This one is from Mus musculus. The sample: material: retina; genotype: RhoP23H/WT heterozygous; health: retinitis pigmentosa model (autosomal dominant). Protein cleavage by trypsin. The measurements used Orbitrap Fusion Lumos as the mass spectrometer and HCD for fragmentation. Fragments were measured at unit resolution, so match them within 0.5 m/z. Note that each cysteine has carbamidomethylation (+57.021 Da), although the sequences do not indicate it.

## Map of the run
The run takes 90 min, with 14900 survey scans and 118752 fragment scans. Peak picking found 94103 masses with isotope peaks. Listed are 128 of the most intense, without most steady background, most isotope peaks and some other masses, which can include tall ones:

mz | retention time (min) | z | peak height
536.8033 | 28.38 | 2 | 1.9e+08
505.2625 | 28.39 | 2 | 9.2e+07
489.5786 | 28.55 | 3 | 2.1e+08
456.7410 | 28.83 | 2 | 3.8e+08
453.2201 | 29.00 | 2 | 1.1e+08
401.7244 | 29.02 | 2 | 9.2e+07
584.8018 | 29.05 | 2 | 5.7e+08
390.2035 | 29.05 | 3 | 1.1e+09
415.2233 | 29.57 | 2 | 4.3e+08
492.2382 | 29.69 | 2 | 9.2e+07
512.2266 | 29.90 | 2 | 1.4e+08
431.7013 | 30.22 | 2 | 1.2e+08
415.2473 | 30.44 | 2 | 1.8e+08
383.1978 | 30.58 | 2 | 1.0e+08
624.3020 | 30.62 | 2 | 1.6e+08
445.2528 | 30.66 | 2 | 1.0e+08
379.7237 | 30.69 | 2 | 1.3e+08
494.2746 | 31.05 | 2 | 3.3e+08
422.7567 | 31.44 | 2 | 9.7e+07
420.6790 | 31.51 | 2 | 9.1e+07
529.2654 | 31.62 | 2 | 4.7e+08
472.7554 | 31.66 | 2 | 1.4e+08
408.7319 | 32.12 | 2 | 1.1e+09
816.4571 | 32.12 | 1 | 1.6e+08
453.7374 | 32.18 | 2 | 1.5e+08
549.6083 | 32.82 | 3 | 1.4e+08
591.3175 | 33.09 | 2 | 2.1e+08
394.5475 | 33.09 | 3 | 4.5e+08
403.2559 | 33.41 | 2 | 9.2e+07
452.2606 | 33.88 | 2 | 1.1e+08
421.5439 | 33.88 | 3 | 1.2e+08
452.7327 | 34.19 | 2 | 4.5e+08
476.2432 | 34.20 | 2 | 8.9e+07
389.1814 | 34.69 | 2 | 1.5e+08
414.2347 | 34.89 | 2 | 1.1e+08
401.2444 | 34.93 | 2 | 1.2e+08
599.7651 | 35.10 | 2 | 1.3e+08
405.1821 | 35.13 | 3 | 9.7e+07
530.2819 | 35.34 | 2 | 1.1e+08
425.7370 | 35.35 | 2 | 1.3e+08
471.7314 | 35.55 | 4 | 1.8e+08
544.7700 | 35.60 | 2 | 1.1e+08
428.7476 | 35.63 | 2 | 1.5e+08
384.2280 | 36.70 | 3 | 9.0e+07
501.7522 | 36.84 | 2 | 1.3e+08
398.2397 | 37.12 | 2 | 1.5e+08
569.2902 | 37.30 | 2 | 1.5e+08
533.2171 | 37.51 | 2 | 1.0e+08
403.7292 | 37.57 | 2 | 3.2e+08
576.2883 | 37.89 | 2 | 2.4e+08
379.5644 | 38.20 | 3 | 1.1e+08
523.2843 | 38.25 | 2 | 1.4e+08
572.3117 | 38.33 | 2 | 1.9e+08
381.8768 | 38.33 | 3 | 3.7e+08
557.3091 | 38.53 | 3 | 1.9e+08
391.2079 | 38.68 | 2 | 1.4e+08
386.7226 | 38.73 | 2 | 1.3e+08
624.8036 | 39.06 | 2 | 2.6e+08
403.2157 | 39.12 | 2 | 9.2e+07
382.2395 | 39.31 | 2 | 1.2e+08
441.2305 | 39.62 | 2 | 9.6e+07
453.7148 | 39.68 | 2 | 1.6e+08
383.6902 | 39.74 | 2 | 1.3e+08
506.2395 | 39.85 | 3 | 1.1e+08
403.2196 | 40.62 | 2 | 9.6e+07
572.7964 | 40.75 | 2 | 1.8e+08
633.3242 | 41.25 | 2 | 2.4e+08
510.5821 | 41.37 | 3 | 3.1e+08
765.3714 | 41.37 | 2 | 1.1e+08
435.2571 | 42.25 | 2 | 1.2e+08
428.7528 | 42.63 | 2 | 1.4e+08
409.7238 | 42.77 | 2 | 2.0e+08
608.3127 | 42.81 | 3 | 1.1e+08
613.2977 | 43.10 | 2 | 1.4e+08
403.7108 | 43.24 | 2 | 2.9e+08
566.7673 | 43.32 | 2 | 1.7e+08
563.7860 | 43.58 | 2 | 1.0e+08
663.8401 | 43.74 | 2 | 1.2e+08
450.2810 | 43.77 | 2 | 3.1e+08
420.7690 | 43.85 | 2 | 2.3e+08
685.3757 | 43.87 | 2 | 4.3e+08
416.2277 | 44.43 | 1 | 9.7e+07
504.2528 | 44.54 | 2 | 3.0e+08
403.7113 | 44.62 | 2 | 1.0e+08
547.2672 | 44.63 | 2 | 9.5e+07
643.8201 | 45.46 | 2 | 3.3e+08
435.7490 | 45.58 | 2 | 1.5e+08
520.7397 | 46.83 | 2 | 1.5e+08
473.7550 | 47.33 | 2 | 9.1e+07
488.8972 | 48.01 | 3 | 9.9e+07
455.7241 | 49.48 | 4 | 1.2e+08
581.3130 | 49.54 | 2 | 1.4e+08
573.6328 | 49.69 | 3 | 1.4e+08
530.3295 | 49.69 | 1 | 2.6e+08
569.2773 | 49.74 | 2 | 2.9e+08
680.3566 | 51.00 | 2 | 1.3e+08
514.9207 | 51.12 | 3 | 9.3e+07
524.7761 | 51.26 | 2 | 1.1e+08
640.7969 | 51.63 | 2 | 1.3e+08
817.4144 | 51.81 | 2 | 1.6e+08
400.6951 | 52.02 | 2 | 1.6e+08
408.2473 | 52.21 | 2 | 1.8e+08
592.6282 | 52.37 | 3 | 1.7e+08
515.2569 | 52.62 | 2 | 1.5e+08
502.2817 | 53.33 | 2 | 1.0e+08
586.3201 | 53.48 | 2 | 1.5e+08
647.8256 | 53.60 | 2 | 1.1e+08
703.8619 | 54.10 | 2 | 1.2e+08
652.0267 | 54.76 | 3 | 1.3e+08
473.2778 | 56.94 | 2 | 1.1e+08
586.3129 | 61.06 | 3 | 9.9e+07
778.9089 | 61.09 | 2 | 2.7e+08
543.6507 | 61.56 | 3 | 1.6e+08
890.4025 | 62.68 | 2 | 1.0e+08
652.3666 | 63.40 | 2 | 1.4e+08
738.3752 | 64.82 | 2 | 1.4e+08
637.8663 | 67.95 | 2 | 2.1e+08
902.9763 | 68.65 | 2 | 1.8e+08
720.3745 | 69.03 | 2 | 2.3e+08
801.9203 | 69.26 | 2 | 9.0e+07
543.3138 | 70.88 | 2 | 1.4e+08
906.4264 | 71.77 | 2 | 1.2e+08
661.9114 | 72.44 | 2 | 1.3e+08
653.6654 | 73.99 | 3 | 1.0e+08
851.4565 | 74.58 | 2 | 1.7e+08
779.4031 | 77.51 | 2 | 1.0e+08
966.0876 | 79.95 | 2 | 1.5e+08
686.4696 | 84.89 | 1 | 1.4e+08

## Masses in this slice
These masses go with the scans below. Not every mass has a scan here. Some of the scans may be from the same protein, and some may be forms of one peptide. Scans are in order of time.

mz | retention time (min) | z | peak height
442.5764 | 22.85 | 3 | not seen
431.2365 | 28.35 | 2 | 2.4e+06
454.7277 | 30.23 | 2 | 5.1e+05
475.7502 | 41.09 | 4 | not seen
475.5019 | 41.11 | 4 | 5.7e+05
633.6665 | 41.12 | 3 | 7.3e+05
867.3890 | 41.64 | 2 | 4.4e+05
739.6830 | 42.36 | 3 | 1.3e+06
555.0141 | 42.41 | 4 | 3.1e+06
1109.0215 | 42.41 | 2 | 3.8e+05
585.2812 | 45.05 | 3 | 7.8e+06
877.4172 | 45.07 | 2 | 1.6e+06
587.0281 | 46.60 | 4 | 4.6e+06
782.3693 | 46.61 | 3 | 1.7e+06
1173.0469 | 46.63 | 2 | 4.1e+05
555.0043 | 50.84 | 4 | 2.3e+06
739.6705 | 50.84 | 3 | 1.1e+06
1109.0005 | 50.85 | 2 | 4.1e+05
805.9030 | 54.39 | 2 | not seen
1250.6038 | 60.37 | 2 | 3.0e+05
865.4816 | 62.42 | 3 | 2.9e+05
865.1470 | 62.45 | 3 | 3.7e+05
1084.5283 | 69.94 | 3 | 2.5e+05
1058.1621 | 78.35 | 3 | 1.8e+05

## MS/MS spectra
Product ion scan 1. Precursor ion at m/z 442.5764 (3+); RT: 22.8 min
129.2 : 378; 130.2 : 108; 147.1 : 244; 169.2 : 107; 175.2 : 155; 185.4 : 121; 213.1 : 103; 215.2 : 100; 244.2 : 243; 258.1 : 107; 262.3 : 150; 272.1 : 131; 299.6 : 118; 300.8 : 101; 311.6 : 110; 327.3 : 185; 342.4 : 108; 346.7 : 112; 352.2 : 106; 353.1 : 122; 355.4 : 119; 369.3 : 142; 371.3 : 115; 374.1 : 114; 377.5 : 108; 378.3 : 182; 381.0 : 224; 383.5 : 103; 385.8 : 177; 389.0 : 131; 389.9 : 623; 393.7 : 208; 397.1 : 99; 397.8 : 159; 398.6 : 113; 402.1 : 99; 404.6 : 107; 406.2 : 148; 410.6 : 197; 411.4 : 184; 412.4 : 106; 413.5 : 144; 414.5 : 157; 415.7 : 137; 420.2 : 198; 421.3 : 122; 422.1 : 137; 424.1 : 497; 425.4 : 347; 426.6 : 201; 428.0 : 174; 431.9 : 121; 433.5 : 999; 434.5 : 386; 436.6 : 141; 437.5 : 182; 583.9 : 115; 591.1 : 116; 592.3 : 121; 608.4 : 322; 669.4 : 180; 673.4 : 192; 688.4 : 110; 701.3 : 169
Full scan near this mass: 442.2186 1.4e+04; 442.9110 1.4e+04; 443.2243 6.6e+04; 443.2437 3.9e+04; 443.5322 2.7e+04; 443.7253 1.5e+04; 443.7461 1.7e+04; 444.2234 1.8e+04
Ion assignments:
147.1: y1 +K
425.4: y7 2+
258.1: b2 +EK
389.0: b3 +M
129.2: y1-H2O
Suggested sequence: EKMSVYNITLK
Certainty: about even, 60%
Competing matches: SRGPGERASRPR [less likely, 20%]

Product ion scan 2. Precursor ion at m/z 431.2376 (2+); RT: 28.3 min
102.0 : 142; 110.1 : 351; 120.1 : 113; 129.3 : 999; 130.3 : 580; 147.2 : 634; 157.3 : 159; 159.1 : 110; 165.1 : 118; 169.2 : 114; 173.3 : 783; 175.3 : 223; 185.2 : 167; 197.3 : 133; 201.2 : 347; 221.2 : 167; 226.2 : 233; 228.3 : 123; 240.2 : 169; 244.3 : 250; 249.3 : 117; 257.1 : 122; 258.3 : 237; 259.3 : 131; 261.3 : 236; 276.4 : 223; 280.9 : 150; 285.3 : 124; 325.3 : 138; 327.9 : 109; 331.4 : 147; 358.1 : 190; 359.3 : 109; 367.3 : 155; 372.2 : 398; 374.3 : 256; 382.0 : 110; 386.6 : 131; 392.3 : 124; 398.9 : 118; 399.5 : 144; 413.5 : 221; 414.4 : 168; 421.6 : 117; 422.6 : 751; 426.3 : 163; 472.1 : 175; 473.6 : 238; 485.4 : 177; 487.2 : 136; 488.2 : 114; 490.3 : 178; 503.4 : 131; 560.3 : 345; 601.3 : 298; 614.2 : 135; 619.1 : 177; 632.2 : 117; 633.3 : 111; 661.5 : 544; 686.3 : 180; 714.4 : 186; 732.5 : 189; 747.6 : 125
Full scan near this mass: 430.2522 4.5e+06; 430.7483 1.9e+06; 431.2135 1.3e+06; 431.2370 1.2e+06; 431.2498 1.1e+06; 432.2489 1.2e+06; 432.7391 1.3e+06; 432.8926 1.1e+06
Ion assignments:
147.2: y1 +K
244.3: y2 +P
372.2: y3 +K
560.3: y5 +ST
280.9: y5 2+
661.5: y6 +T
331.4: y6 2+
732.5: y7 +A
201.2: b2 +EA
490.3: b5 +TST
129.3: y1-H2O
226.2: y2-H2O
173.3: a2
422.6: parent-H2O 2+
Suggested sequence: EATSTKPK
Certainty: almost certain, 99%
Competing matches: none in contention

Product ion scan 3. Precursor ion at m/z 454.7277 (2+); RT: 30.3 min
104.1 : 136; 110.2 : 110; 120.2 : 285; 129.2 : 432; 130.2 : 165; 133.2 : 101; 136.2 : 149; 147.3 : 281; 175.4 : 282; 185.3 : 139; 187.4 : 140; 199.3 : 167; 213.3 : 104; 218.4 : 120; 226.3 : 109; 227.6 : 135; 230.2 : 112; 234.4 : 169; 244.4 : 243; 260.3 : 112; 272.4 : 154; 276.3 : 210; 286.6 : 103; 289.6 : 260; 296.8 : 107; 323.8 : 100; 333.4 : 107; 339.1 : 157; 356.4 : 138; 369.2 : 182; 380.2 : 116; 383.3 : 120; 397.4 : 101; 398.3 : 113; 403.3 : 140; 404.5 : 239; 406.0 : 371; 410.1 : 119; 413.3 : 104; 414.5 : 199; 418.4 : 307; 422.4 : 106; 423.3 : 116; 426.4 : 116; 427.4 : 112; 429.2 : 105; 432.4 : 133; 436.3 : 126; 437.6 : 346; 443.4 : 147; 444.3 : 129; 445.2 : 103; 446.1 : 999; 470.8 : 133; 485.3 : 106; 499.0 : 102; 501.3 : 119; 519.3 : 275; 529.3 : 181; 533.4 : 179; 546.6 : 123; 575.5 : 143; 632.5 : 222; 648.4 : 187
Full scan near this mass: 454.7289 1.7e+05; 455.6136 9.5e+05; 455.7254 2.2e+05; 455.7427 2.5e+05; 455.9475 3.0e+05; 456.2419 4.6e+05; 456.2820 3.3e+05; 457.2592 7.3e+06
Ion assignments:
147.3: y1 +K
218.4: y2 +A
418.4: y4 +EA
546.6: y5 +Q
129.2: y1-H2O
199.3: b2-NH3
446.1: parent-H2O 2+
120.2: F immonium
Suggested sequence: QSFQEAAK
Certainty: highly likely, 95%
Competing matches: none in contention

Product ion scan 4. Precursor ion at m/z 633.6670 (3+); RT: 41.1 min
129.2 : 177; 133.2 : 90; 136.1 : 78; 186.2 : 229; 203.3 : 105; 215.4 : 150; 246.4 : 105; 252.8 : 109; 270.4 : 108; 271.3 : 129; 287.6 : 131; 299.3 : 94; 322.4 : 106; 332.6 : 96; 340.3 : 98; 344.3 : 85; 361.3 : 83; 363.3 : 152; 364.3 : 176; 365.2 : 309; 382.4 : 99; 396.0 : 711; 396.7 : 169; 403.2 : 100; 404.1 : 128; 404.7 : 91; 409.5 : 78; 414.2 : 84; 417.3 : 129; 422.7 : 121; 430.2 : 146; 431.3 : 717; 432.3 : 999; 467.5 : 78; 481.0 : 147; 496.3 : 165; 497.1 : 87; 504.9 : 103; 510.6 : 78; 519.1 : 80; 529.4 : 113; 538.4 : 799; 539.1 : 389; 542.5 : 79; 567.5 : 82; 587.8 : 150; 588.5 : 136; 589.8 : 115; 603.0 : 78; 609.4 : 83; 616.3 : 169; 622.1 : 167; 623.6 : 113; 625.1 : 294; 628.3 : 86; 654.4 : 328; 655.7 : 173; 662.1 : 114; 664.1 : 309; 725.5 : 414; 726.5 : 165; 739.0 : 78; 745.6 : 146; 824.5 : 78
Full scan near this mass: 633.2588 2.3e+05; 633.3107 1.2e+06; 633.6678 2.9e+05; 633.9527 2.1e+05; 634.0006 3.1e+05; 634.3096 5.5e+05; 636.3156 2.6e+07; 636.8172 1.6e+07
Ion assignments:
322.4: y2 +FR
409.5: y3 +S
496.3: y4 +S
567.5: y5 +A
654.4: y6 +S
725.5: y7 +A
824.5: y8 +V
252.8: b4 2+
396.0: b7 2+ +SAQ
431.3: b8 2+ +A
481.0: b9 2+ +V
538.4: b10 2+ +D
587.8: b11 2+ +V
623.6: b12 2+ +A
129.2: a1
726.5: y7 13C
Suggested sequence: RPLHSAQAVDVASASSFR
Certainty: almost certain, 99%
Competing matches: none in contention

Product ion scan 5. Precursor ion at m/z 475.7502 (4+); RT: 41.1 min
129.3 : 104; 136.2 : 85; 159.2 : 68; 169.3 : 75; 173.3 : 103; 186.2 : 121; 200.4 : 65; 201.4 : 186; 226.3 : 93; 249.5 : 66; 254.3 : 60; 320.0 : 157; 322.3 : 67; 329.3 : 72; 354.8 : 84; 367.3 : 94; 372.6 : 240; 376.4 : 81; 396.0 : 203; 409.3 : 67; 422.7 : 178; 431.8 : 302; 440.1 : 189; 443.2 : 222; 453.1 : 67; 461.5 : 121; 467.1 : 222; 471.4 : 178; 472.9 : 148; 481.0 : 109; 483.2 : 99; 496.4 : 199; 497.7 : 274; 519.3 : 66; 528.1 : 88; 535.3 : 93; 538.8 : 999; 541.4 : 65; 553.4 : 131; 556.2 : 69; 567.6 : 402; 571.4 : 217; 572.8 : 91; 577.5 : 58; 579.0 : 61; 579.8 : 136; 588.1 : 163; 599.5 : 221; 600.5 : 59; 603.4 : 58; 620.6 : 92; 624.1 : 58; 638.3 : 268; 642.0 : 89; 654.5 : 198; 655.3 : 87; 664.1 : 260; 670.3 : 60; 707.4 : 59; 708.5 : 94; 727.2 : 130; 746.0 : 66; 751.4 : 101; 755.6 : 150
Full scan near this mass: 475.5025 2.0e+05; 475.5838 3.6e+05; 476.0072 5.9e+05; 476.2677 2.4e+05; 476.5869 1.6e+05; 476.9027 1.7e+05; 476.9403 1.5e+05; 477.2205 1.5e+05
Compared with scan 4, this peptide measures about 0.99 Da heavier. The peaks in common include scan 4's b8 2+, b10 2+, b12 2+, y2, y3, y4, y5 and y6.
Ion assignments:
322.3: y2 +FR
409.3: y3 +S
496.4: y4 +S
567.6: y5 +A
654.5: y6 +S
254.3: b2 +RP
367.3: b3 +L
431.8: b8 2+
538.8: b10 2+ +VD
624.1: b12 2+ +VA
707.4: y7-H2O
129.3: a1
226.3: a2
Suggested sequence: RPLHSAQ[Deamidated]AVDVASASSFR
Certainty: more likely than not, 75%
Competing matches: RPLHSAQAVDVASASSFR isolated at M+1 [less likely, 15%]

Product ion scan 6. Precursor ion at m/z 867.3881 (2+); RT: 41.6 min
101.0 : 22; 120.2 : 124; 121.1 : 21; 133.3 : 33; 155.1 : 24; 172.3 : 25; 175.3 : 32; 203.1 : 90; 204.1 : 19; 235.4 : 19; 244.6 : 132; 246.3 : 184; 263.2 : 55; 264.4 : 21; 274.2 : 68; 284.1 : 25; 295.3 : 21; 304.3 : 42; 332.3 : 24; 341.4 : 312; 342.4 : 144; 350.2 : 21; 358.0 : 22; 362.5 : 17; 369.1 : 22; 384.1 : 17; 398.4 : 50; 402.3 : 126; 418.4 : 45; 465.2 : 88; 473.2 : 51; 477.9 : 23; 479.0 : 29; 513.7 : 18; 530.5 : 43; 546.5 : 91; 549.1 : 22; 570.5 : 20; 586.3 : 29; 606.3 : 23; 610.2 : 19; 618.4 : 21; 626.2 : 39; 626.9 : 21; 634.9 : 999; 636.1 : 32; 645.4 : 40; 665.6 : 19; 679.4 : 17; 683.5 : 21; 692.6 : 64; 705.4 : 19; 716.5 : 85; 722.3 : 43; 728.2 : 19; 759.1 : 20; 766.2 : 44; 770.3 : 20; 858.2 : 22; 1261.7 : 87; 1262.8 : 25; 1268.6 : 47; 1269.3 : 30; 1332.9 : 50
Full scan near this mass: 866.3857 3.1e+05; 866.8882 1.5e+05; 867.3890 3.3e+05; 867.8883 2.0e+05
Ion assignments:
175.3: y1 +R
304.3: y2 +E
418.4: y3 +N
546.5: y4 +Q
645.4: y5 +V
716.5: y6 +A
1261.7: y11
274.2: b2 +CL
402.3: b3 +Q
473.2: b4 +A
530.5: b5 +G
133.3: a1
246.3: a2
1262.8: y11 13C
Suggested sequence: CLQAGMNQDAVQNER
Certainty: almost certain, 99%
Competing matches: none in contention

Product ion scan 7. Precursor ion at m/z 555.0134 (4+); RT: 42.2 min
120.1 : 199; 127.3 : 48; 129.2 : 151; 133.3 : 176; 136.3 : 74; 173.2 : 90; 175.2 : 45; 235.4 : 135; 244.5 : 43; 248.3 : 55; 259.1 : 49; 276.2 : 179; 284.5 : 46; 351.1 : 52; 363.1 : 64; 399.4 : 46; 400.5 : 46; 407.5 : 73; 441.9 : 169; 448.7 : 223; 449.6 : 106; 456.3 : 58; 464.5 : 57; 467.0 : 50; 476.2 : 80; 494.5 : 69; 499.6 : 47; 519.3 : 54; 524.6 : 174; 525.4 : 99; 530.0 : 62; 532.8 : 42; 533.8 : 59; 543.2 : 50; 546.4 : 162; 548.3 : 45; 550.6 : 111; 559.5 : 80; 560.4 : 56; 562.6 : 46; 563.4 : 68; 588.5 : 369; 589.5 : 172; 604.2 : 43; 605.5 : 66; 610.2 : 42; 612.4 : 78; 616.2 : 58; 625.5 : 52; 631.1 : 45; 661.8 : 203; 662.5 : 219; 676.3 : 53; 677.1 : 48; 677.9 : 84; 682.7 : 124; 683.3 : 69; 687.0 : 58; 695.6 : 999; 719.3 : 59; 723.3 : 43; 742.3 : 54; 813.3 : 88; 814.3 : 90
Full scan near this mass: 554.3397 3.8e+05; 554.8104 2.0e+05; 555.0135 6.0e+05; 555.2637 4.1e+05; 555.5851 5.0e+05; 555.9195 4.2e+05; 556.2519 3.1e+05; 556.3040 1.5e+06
Ion assignments:
175.2: y1 +R
813.3: y7
476.2: y8 2+ +H
524.6: y9 2+ +P
661.8: y12 2+ +FGA
441.9: y12 3+
682.7: y18 3+
173.2: b2 +GD
588.5: y5 or y11 2+
120.1: F immonium
Suggested sequence: GDYKDNSDFGAPHPQVQSVR
Certainty: almost certain, 99%
Competing matches: none in contention

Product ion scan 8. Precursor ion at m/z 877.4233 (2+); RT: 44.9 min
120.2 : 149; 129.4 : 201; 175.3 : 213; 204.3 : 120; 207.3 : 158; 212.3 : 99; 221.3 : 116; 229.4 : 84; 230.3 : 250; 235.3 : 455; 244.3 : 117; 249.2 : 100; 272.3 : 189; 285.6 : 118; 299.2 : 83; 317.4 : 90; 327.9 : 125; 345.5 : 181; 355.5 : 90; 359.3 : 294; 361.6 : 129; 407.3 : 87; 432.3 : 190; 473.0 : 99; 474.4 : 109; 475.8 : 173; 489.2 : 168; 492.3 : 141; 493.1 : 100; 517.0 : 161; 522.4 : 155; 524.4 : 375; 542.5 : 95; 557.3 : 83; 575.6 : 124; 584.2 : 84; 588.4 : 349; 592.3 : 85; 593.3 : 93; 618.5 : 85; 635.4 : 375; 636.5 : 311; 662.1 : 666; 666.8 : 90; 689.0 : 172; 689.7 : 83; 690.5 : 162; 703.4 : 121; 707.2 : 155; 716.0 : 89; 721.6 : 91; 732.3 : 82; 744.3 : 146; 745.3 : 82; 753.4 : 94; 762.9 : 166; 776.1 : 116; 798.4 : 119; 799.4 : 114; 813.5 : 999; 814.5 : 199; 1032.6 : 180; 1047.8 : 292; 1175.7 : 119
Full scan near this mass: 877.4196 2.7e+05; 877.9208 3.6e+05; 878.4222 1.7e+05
Compared with scan 7, this peptide measures about 463.19 Da lighter. The peaks in common include scan 7's y1, y7, y9 2+ and y12 2+.
Ion assignments:
175.3: y1 +R
361.6: y3 +SV
489.2: y4 +Q
588.4: y5 +V
813.5: y7 +PQ
1047.8: y9 +PH
524.4: y9 2+
1175.7: y11 +GA
662.1: y12 2+ +F
230.3: b2 +DN
317.4: b3 +S
432.3: b4 +D
212.3: b2-H2O
299.2: b3-H2O
618.5: b6-H2O
690.5: b7-NH3
120.2: F immonium
814.5: y7 13C
Suggested sequence: DNSDFGAPHPQVQSVR
Certainty: highly likely, 90%
Competing matches: none in contention

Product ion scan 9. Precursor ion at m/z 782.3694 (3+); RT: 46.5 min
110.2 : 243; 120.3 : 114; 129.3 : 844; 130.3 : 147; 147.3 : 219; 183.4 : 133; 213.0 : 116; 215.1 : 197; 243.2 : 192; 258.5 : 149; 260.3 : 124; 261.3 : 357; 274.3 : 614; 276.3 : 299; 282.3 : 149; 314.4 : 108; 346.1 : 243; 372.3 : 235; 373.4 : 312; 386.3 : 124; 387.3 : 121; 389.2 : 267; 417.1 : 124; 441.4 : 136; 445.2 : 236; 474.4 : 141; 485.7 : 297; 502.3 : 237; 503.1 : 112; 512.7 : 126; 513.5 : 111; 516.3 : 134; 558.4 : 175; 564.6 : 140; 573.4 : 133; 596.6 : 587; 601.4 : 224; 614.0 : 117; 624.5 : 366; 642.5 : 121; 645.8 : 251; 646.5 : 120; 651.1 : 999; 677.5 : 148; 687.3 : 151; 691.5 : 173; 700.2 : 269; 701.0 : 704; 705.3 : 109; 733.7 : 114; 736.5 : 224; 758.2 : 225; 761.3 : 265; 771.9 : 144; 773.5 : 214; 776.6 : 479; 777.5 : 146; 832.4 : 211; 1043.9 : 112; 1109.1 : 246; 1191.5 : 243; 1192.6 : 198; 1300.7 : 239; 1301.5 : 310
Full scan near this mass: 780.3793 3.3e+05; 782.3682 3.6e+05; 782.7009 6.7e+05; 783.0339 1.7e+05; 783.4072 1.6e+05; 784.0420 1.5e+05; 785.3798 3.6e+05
Ion assignments:
147.3: y1 +K
276.3: y2 +E
624.5: y5 +GYQ
761.3: y6 +H
832.4: y7 +A
1300.7: y11
651.1: y11 2+
758.2: y13 2+ +DV
1043.9: y18 2+
1109.1: y19 2+ +M
260.3: b2 +KM
389.2: b3 +E
502.3: b4 +I
601.4: b5 +V
129.3: y1-H2O
386.3: y3-H2O
243.2: b2-NH3
573.4: a5
776.6: parent-H2O 3+
110.2: H immonium
120.3: F immonium
Suggested sequence: KMEIVDDDVPSFHAHGYQEK
Certainty: almost certain, 99%
Competing matches: none in contention

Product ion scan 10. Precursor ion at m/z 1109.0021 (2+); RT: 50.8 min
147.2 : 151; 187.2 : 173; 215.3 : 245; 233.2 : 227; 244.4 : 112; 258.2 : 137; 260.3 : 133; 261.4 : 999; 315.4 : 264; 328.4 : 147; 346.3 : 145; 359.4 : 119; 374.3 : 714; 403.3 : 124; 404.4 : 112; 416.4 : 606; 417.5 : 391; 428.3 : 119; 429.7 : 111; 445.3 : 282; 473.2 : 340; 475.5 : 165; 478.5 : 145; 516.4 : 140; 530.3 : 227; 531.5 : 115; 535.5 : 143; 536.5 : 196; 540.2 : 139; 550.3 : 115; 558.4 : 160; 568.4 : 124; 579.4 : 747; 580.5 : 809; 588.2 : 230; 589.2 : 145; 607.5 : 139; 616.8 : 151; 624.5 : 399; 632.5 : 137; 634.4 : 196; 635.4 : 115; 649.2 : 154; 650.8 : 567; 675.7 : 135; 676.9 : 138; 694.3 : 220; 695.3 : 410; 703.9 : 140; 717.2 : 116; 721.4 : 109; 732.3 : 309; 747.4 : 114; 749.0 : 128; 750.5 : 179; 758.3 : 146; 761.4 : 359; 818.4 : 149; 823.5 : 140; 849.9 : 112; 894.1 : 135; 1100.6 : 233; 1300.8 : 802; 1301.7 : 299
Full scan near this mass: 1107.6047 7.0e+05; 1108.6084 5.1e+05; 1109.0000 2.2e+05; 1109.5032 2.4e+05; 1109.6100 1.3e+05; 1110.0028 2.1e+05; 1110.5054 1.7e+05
Against scan 9, the neutral mass is about 128.10 Da lighter. Recurring here: that scan's y1, y5, y6, y11, y11 2+ and y13 2+. Moved by the same mass: that scan's b3 to 261.4 (b2 here), b4 to 374.3 (b3 here), b5 to 473.2 (b4 here).
Ion assignments:
147.2: y1 +K
624.5: y5
761.4: y6 +H
1300.8: y11
650.8: y11 2+
758.3: y13 2+ +DV
261.4: b2 +ME
374.3: b3 +I
473.2: b4 +V
588.2: b5 +D
818.4: b7 +DD
258.2: y2-H2O
607.5: y5-NH3
233.2: a2
346.3: a3
445.3: a4
1301.7: y11 13C
Suggested sequence: MEIVDDDVPSFHAHGYQEK
Certainty: almost certain, 99%
Competing matches: none in contention

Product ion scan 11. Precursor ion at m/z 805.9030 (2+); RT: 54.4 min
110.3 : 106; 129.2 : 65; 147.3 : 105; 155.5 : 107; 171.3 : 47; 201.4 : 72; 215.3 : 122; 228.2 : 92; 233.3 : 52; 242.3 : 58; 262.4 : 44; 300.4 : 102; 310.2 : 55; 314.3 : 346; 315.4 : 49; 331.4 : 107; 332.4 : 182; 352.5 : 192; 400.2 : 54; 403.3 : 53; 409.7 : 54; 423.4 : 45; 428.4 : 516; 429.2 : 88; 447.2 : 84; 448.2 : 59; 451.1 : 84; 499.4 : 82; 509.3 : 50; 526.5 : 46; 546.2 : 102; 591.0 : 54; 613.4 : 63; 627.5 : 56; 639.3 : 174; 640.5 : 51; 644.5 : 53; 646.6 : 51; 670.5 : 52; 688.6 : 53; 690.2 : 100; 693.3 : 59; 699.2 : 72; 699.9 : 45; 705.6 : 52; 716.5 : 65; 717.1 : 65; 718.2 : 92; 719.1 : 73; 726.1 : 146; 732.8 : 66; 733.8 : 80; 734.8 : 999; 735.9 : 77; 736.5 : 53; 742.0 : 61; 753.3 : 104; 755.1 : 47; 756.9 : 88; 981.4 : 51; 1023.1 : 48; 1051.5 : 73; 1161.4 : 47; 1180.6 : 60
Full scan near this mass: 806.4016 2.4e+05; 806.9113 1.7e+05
Ion assignments:
147.3: y1 +K
310.2: y2 +Y
447.2: y3 +H
546.2: y4 +V
718.2: y6 +GD
1051.5: y9 +AYV
1180.6: y10 +Q[Deamidated]
690.2: y12 2+ +VV
332.4: b3 +MTV
314.3: b3-H2O
613.4: b6-H2O
Suggested sequence: MTVVQ[Deamidated]AYVGDVHYK
Certainty: more likely than not, 75%
Competing matches: MTVVQAYVGDVHYK isolated at M+1 [less likely, 15%]

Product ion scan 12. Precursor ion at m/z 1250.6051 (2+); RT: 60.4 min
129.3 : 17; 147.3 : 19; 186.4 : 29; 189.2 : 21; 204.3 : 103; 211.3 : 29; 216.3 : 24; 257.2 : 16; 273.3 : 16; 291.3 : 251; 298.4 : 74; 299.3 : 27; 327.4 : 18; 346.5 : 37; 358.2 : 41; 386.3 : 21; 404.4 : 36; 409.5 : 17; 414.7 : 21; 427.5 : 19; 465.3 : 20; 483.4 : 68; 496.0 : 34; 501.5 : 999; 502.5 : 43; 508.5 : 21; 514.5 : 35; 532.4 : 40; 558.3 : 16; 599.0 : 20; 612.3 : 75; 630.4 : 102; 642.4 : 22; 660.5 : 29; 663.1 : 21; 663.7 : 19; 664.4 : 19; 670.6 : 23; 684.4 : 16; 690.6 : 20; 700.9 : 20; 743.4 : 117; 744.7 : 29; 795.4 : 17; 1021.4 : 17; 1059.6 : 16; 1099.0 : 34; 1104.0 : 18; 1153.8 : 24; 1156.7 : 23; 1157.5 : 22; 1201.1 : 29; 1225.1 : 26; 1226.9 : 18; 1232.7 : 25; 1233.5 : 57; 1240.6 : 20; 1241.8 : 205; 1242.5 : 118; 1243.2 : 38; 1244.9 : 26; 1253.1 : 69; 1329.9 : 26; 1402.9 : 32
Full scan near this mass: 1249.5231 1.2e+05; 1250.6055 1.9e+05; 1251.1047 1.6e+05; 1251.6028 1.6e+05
Ion assignments:
147.3: y1 +K
204.3: y2 +G
291.3: y3 +S
501.5: y5 +PL
630.4: y6 +E
1402.9: y13
1156.7: y22 2+
189.2: b2 +ST
532.4: b6
660.5: b7 +Q
1329.9: b13
186.4: y2-H2O
483.4: y5-H2O
1153.8: y11-H2O
514.5: b6-H2O
642.4: b7-H2O
743.4: b8-H2O or y7
1241.8: parent-H2O 2+
502.5: y5 13C
Suggested sequence: STSQGAQTSLHCALAEDLEPLSGK
Certainty: almost certain, 99%
Competing matches: none in contention

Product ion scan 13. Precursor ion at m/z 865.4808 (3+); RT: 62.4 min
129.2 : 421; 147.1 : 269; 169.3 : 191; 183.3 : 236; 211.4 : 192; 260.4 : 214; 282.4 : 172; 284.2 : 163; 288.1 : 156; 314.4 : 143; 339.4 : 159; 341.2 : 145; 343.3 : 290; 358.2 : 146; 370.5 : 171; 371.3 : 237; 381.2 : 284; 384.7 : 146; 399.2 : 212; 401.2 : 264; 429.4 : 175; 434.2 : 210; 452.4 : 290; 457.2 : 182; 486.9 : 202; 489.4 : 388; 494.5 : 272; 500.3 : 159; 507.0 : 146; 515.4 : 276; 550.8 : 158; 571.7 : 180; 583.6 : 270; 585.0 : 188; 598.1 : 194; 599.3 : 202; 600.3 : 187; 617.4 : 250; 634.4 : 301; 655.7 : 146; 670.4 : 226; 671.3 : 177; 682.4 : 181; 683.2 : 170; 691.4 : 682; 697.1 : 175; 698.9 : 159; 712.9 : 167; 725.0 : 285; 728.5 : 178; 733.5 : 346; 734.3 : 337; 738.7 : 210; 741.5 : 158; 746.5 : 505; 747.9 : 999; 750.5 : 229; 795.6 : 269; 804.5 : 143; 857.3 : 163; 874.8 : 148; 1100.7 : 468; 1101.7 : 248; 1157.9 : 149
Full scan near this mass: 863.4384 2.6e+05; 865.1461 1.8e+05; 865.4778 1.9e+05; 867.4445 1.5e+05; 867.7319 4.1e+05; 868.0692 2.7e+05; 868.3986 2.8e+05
Ion assignments:
147.1: y1 +K
489.4: y4 +TQL
617.4: y5 +Q
746.5: y6 +E
494.5: y8 2+ +IQ
1100.7: y9 +L
550.8: y9 2+
169.3: b2 +AP
670.4: b6
691.4: b13 2+
747.9: b14 2+ +I
804.5: b15 2+ +L
129.2: y1-H2O
750.5: b7-NH3
795.6: b15-H2O 2+
1101.7: y9 13C
Suggested sequence: APLKPYPVPTSDN[Deamidated]ILIQEQTQLK
Certainty: about even, 40%
Competing matches: APLKPYPVPTSDNILIQEQTQLK isolated at M+1 [less likely, 20%]

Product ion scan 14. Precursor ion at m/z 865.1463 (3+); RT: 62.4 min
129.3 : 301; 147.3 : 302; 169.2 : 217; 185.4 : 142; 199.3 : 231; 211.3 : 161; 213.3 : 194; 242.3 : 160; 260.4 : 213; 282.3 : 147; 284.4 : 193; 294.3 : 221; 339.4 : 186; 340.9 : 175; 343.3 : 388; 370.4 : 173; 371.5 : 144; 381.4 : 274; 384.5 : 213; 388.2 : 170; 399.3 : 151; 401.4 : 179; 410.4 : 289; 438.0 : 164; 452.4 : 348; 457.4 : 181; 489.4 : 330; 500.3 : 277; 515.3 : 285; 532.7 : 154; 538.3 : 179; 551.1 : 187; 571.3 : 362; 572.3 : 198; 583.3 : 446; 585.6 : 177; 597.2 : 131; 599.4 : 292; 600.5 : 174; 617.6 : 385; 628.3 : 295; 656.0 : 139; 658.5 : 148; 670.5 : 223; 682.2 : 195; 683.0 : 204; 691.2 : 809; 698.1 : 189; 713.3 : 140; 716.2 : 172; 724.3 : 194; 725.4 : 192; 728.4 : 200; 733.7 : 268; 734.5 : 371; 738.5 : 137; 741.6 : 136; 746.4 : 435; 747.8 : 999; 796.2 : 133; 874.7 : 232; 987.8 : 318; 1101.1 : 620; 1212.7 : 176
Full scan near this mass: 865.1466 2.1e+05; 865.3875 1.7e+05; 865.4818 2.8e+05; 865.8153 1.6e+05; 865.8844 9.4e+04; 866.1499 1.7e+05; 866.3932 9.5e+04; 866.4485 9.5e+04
Ion assignments:
147.3: y1 +K
260.4: y2 +L
388.2: y3 +Q
489.4: y4 +T
617.6: y5 +Q
746.4: y6 +E
874.7: y7 +Q
438.0: y7 2+
987.8: y8 +I
551.1: y9 2+ +L
169.2: b2 +AP
282.3: b3 +L
410.4: b4 +K
670.5: b6 +PY
384.5: b7 2+ +P
691.2: b13 2+
747.8: b14 2+ +I
129.3: y1-H2O
242.3: y2-H2O
370.4: y3-H2O
599.4: y5-H2O
682.2: b13-H2O 2+
738.5: b14-H2O 2+
Suggested sequence: APLKPYPVPTSDNILIQEQTQLK
Certainty: almost certain, 99%
Competing matches: none in contention

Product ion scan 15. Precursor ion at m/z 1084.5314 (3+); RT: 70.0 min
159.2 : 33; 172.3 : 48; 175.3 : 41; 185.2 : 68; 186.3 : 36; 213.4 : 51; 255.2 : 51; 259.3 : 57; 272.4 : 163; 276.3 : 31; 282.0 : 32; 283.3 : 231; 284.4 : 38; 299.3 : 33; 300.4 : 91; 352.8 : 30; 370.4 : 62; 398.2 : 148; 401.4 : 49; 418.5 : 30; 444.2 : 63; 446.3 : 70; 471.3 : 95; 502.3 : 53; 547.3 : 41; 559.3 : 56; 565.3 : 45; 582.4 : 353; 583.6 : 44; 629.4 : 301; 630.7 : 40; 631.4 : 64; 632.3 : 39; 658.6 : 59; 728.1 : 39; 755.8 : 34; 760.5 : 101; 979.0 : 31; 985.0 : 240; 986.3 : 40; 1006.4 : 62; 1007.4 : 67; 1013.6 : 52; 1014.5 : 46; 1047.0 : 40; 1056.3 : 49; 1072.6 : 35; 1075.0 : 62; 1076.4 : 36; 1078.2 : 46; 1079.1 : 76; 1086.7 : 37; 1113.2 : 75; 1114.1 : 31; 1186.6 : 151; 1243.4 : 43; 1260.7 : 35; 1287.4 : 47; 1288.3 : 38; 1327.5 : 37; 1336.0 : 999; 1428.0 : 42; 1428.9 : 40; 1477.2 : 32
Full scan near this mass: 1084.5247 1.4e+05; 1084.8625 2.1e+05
Ion assignments:
175.3: y1 +R
276.3: y2 +T
444.2: y4 +PA
629.4: y6 +GQ
1113.2: y19 2+
1186.6: y20 2+ +F
1287.4: y22 2+ +SN
1336.0: y23 2+ +P
985.0: y26 3+ +PGQ
300.4: b3 +DPS
582.4: b6 +PGQ
259.3: y2-NH3
565.3: b6-NH3
185.2: a2
272.4: a3
159.2: W immonium
583.6: b6 13C
Suggested sequence: DPSPGQPSNFIVPFQ[Deamidated]EQAWQRPDGQPATR
Certainty: about even, 50%
Competing matches: DPSPGQPSNFIVPFQEQAWQ[Deamidated]RPDGQPATR [less likely, 10%]; DPSPGQPSNFIVPFQEQ[Deamidated]AWQRPDGQPATR [less likely, 10%]

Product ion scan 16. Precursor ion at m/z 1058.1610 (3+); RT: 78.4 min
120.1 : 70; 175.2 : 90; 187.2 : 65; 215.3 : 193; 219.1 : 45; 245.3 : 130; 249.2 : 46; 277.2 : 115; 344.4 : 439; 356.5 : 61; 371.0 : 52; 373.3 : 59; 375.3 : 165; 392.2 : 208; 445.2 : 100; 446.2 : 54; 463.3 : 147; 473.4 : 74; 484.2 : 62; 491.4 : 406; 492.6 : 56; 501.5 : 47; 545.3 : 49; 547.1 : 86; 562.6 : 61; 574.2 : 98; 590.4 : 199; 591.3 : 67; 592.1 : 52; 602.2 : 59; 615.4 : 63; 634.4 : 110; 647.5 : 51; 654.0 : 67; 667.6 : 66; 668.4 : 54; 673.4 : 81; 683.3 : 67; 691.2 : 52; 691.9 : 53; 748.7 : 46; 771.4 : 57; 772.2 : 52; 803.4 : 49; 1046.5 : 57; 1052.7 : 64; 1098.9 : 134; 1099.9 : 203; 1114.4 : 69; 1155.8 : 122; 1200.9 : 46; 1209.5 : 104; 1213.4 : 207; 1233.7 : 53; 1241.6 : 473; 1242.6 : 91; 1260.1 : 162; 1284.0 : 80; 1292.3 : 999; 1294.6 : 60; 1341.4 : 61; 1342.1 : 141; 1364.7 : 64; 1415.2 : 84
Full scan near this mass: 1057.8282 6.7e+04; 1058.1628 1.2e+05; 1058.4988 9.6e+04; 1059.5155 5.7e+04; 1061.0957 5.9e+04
Ion assignments:
175.2: y1 +R
375.3: y3 +SI
547.1: y5 +GD
634.4: y6 +S
771.4: y7 +H
647.5: y11 2+
1364.7: y12 +A
1098.9: y19 2+
1155.8: y20 2+ +L
1213.4: y21 2+ +N[Deamidated]
1241.6: y22 2+ +G
1292.3: y23 2+ +T
1415.2: y25 2+ +FV
215.3: b2 +VD
344.4: b3 +E
491.4: b4 +F
590.4: b5 +V
673.4: b6-H2O
187.2: a2
463.3: a4
574.2: y15 3+ or y10 2+
1342.1: b24 2+ or y24 2+
120.1: F immonium
492.6: b4 13C
591.3: b5 13C
Suggested sequence: VDEFVTGN[Deamidated]LSFDQINQAFDLM[Oxidation]HSGDSIR
Certainty: about even, 50%
Competing matches: VDEFVTGNLSFDQ[Deamidated]INQAFDLM[Oxidation]HSGDSIR [less likely, 15%]; VDEFVTGNLSFDQIN[Deamidated]QAFDLM[Oxidation]HSGDSIR [less likely, 15%]; VDEFVTGNLSFDQINQ[Deamidated]AFDLM[Oxidation]HSGDSIR [less likely, 10%]

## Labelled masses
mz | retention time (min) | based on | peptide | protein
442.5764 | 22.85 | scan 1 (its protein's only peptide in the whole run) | EKMSVYNITLK (uncertain) | Pcdhga7, if the peptide is right (rests on one peptide)
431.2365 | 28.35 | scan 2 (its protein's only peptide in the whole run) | EATSTKPK | Lama3 (rests on one peptide)
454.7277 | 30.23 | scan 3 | QSFQEAAK | Rit2
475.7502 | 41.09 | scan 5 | RPLHSAQ[Deamidated]AVDVASASSFR (uncertain) | Rnpep
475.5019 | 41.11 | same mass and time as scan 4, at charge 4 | RPLHSAQAVDVASASSFR | Rnpep
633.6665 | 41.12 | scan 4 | RPLHSAQAVDVASASSFR | Rnpep
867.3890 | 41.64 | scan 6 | CLQAGMNQDAVQNER | Nr2e3
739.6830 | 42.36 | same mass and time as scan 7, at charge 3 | GDYKDNSDFGAPHPQVQSVR | Crybb2
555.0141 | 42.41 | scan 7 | GDYKDNSDFGAPHPQVQSVR | Crybb2
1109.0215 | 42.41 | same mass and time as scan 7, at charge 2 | GDYKDNSDFGAPHPQVQSVR | Crybb2
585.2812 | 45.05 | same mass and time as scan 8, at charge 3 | DNSDFGAPHPQVQSVR | Crybb2
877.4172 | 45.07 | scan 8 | DNSDFGAPHPQVQSVR | Crybb2
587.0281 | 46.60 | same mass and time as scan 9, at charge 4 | KMEIVDDDVPSFHAHGYQEK | Crybb2
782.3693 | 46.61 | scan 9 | KMEIVDDDVPSFHAHGYQEK | Crybb2
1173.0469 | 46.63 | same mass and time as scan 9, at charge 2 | KMEIVDDDVPSFHAHGYQEK | Crybb2
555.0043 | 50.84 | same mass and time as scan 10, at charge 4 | MEIVDDDVPSFHAHGYQEK | Crybb2
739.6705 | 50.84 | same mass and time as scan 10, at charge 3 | MEIVDDDVPSFHAHGYQEK | Crybb2
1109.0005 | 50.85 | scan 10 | MEIVDDDVPSFHAHGYQEK | Crybb2
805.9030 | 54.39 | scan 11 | MTVVQ[Deamidated]AYVGDVHYK (uncertain) | Atp2b2
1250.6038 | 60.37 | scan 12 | STSQGAQTSLHCALAEDLEPLSGK | Rdh12
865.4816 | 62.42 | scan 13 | APLKPYPVPTSDN[Deamidated]ILIQEQTQLK (only a guess) | Iars1, if the peptide is right
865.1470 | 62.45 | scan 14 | APLKPYPVPTSDNILIQEQTQLK | Iars1
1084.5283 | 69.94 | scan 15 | DPSPGQPSNFIVPFQ[Deamidated]EQAWQRPDGQPATR (only a guess) | Hspg2, if the peptide is right
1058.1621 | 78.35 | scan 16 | VDEFVTGN[Deamidated]LSFDQINQAFDLM[Oxidation]HSGDSIR (site uncertain) | Adh5

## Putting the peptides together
- Scans 7, 8, 9 and 10: 4 peptides of Beta-crystallin B2 (Crybb2, P62696). These scans cover residues 121-140 and 169-188 of its 205 residues.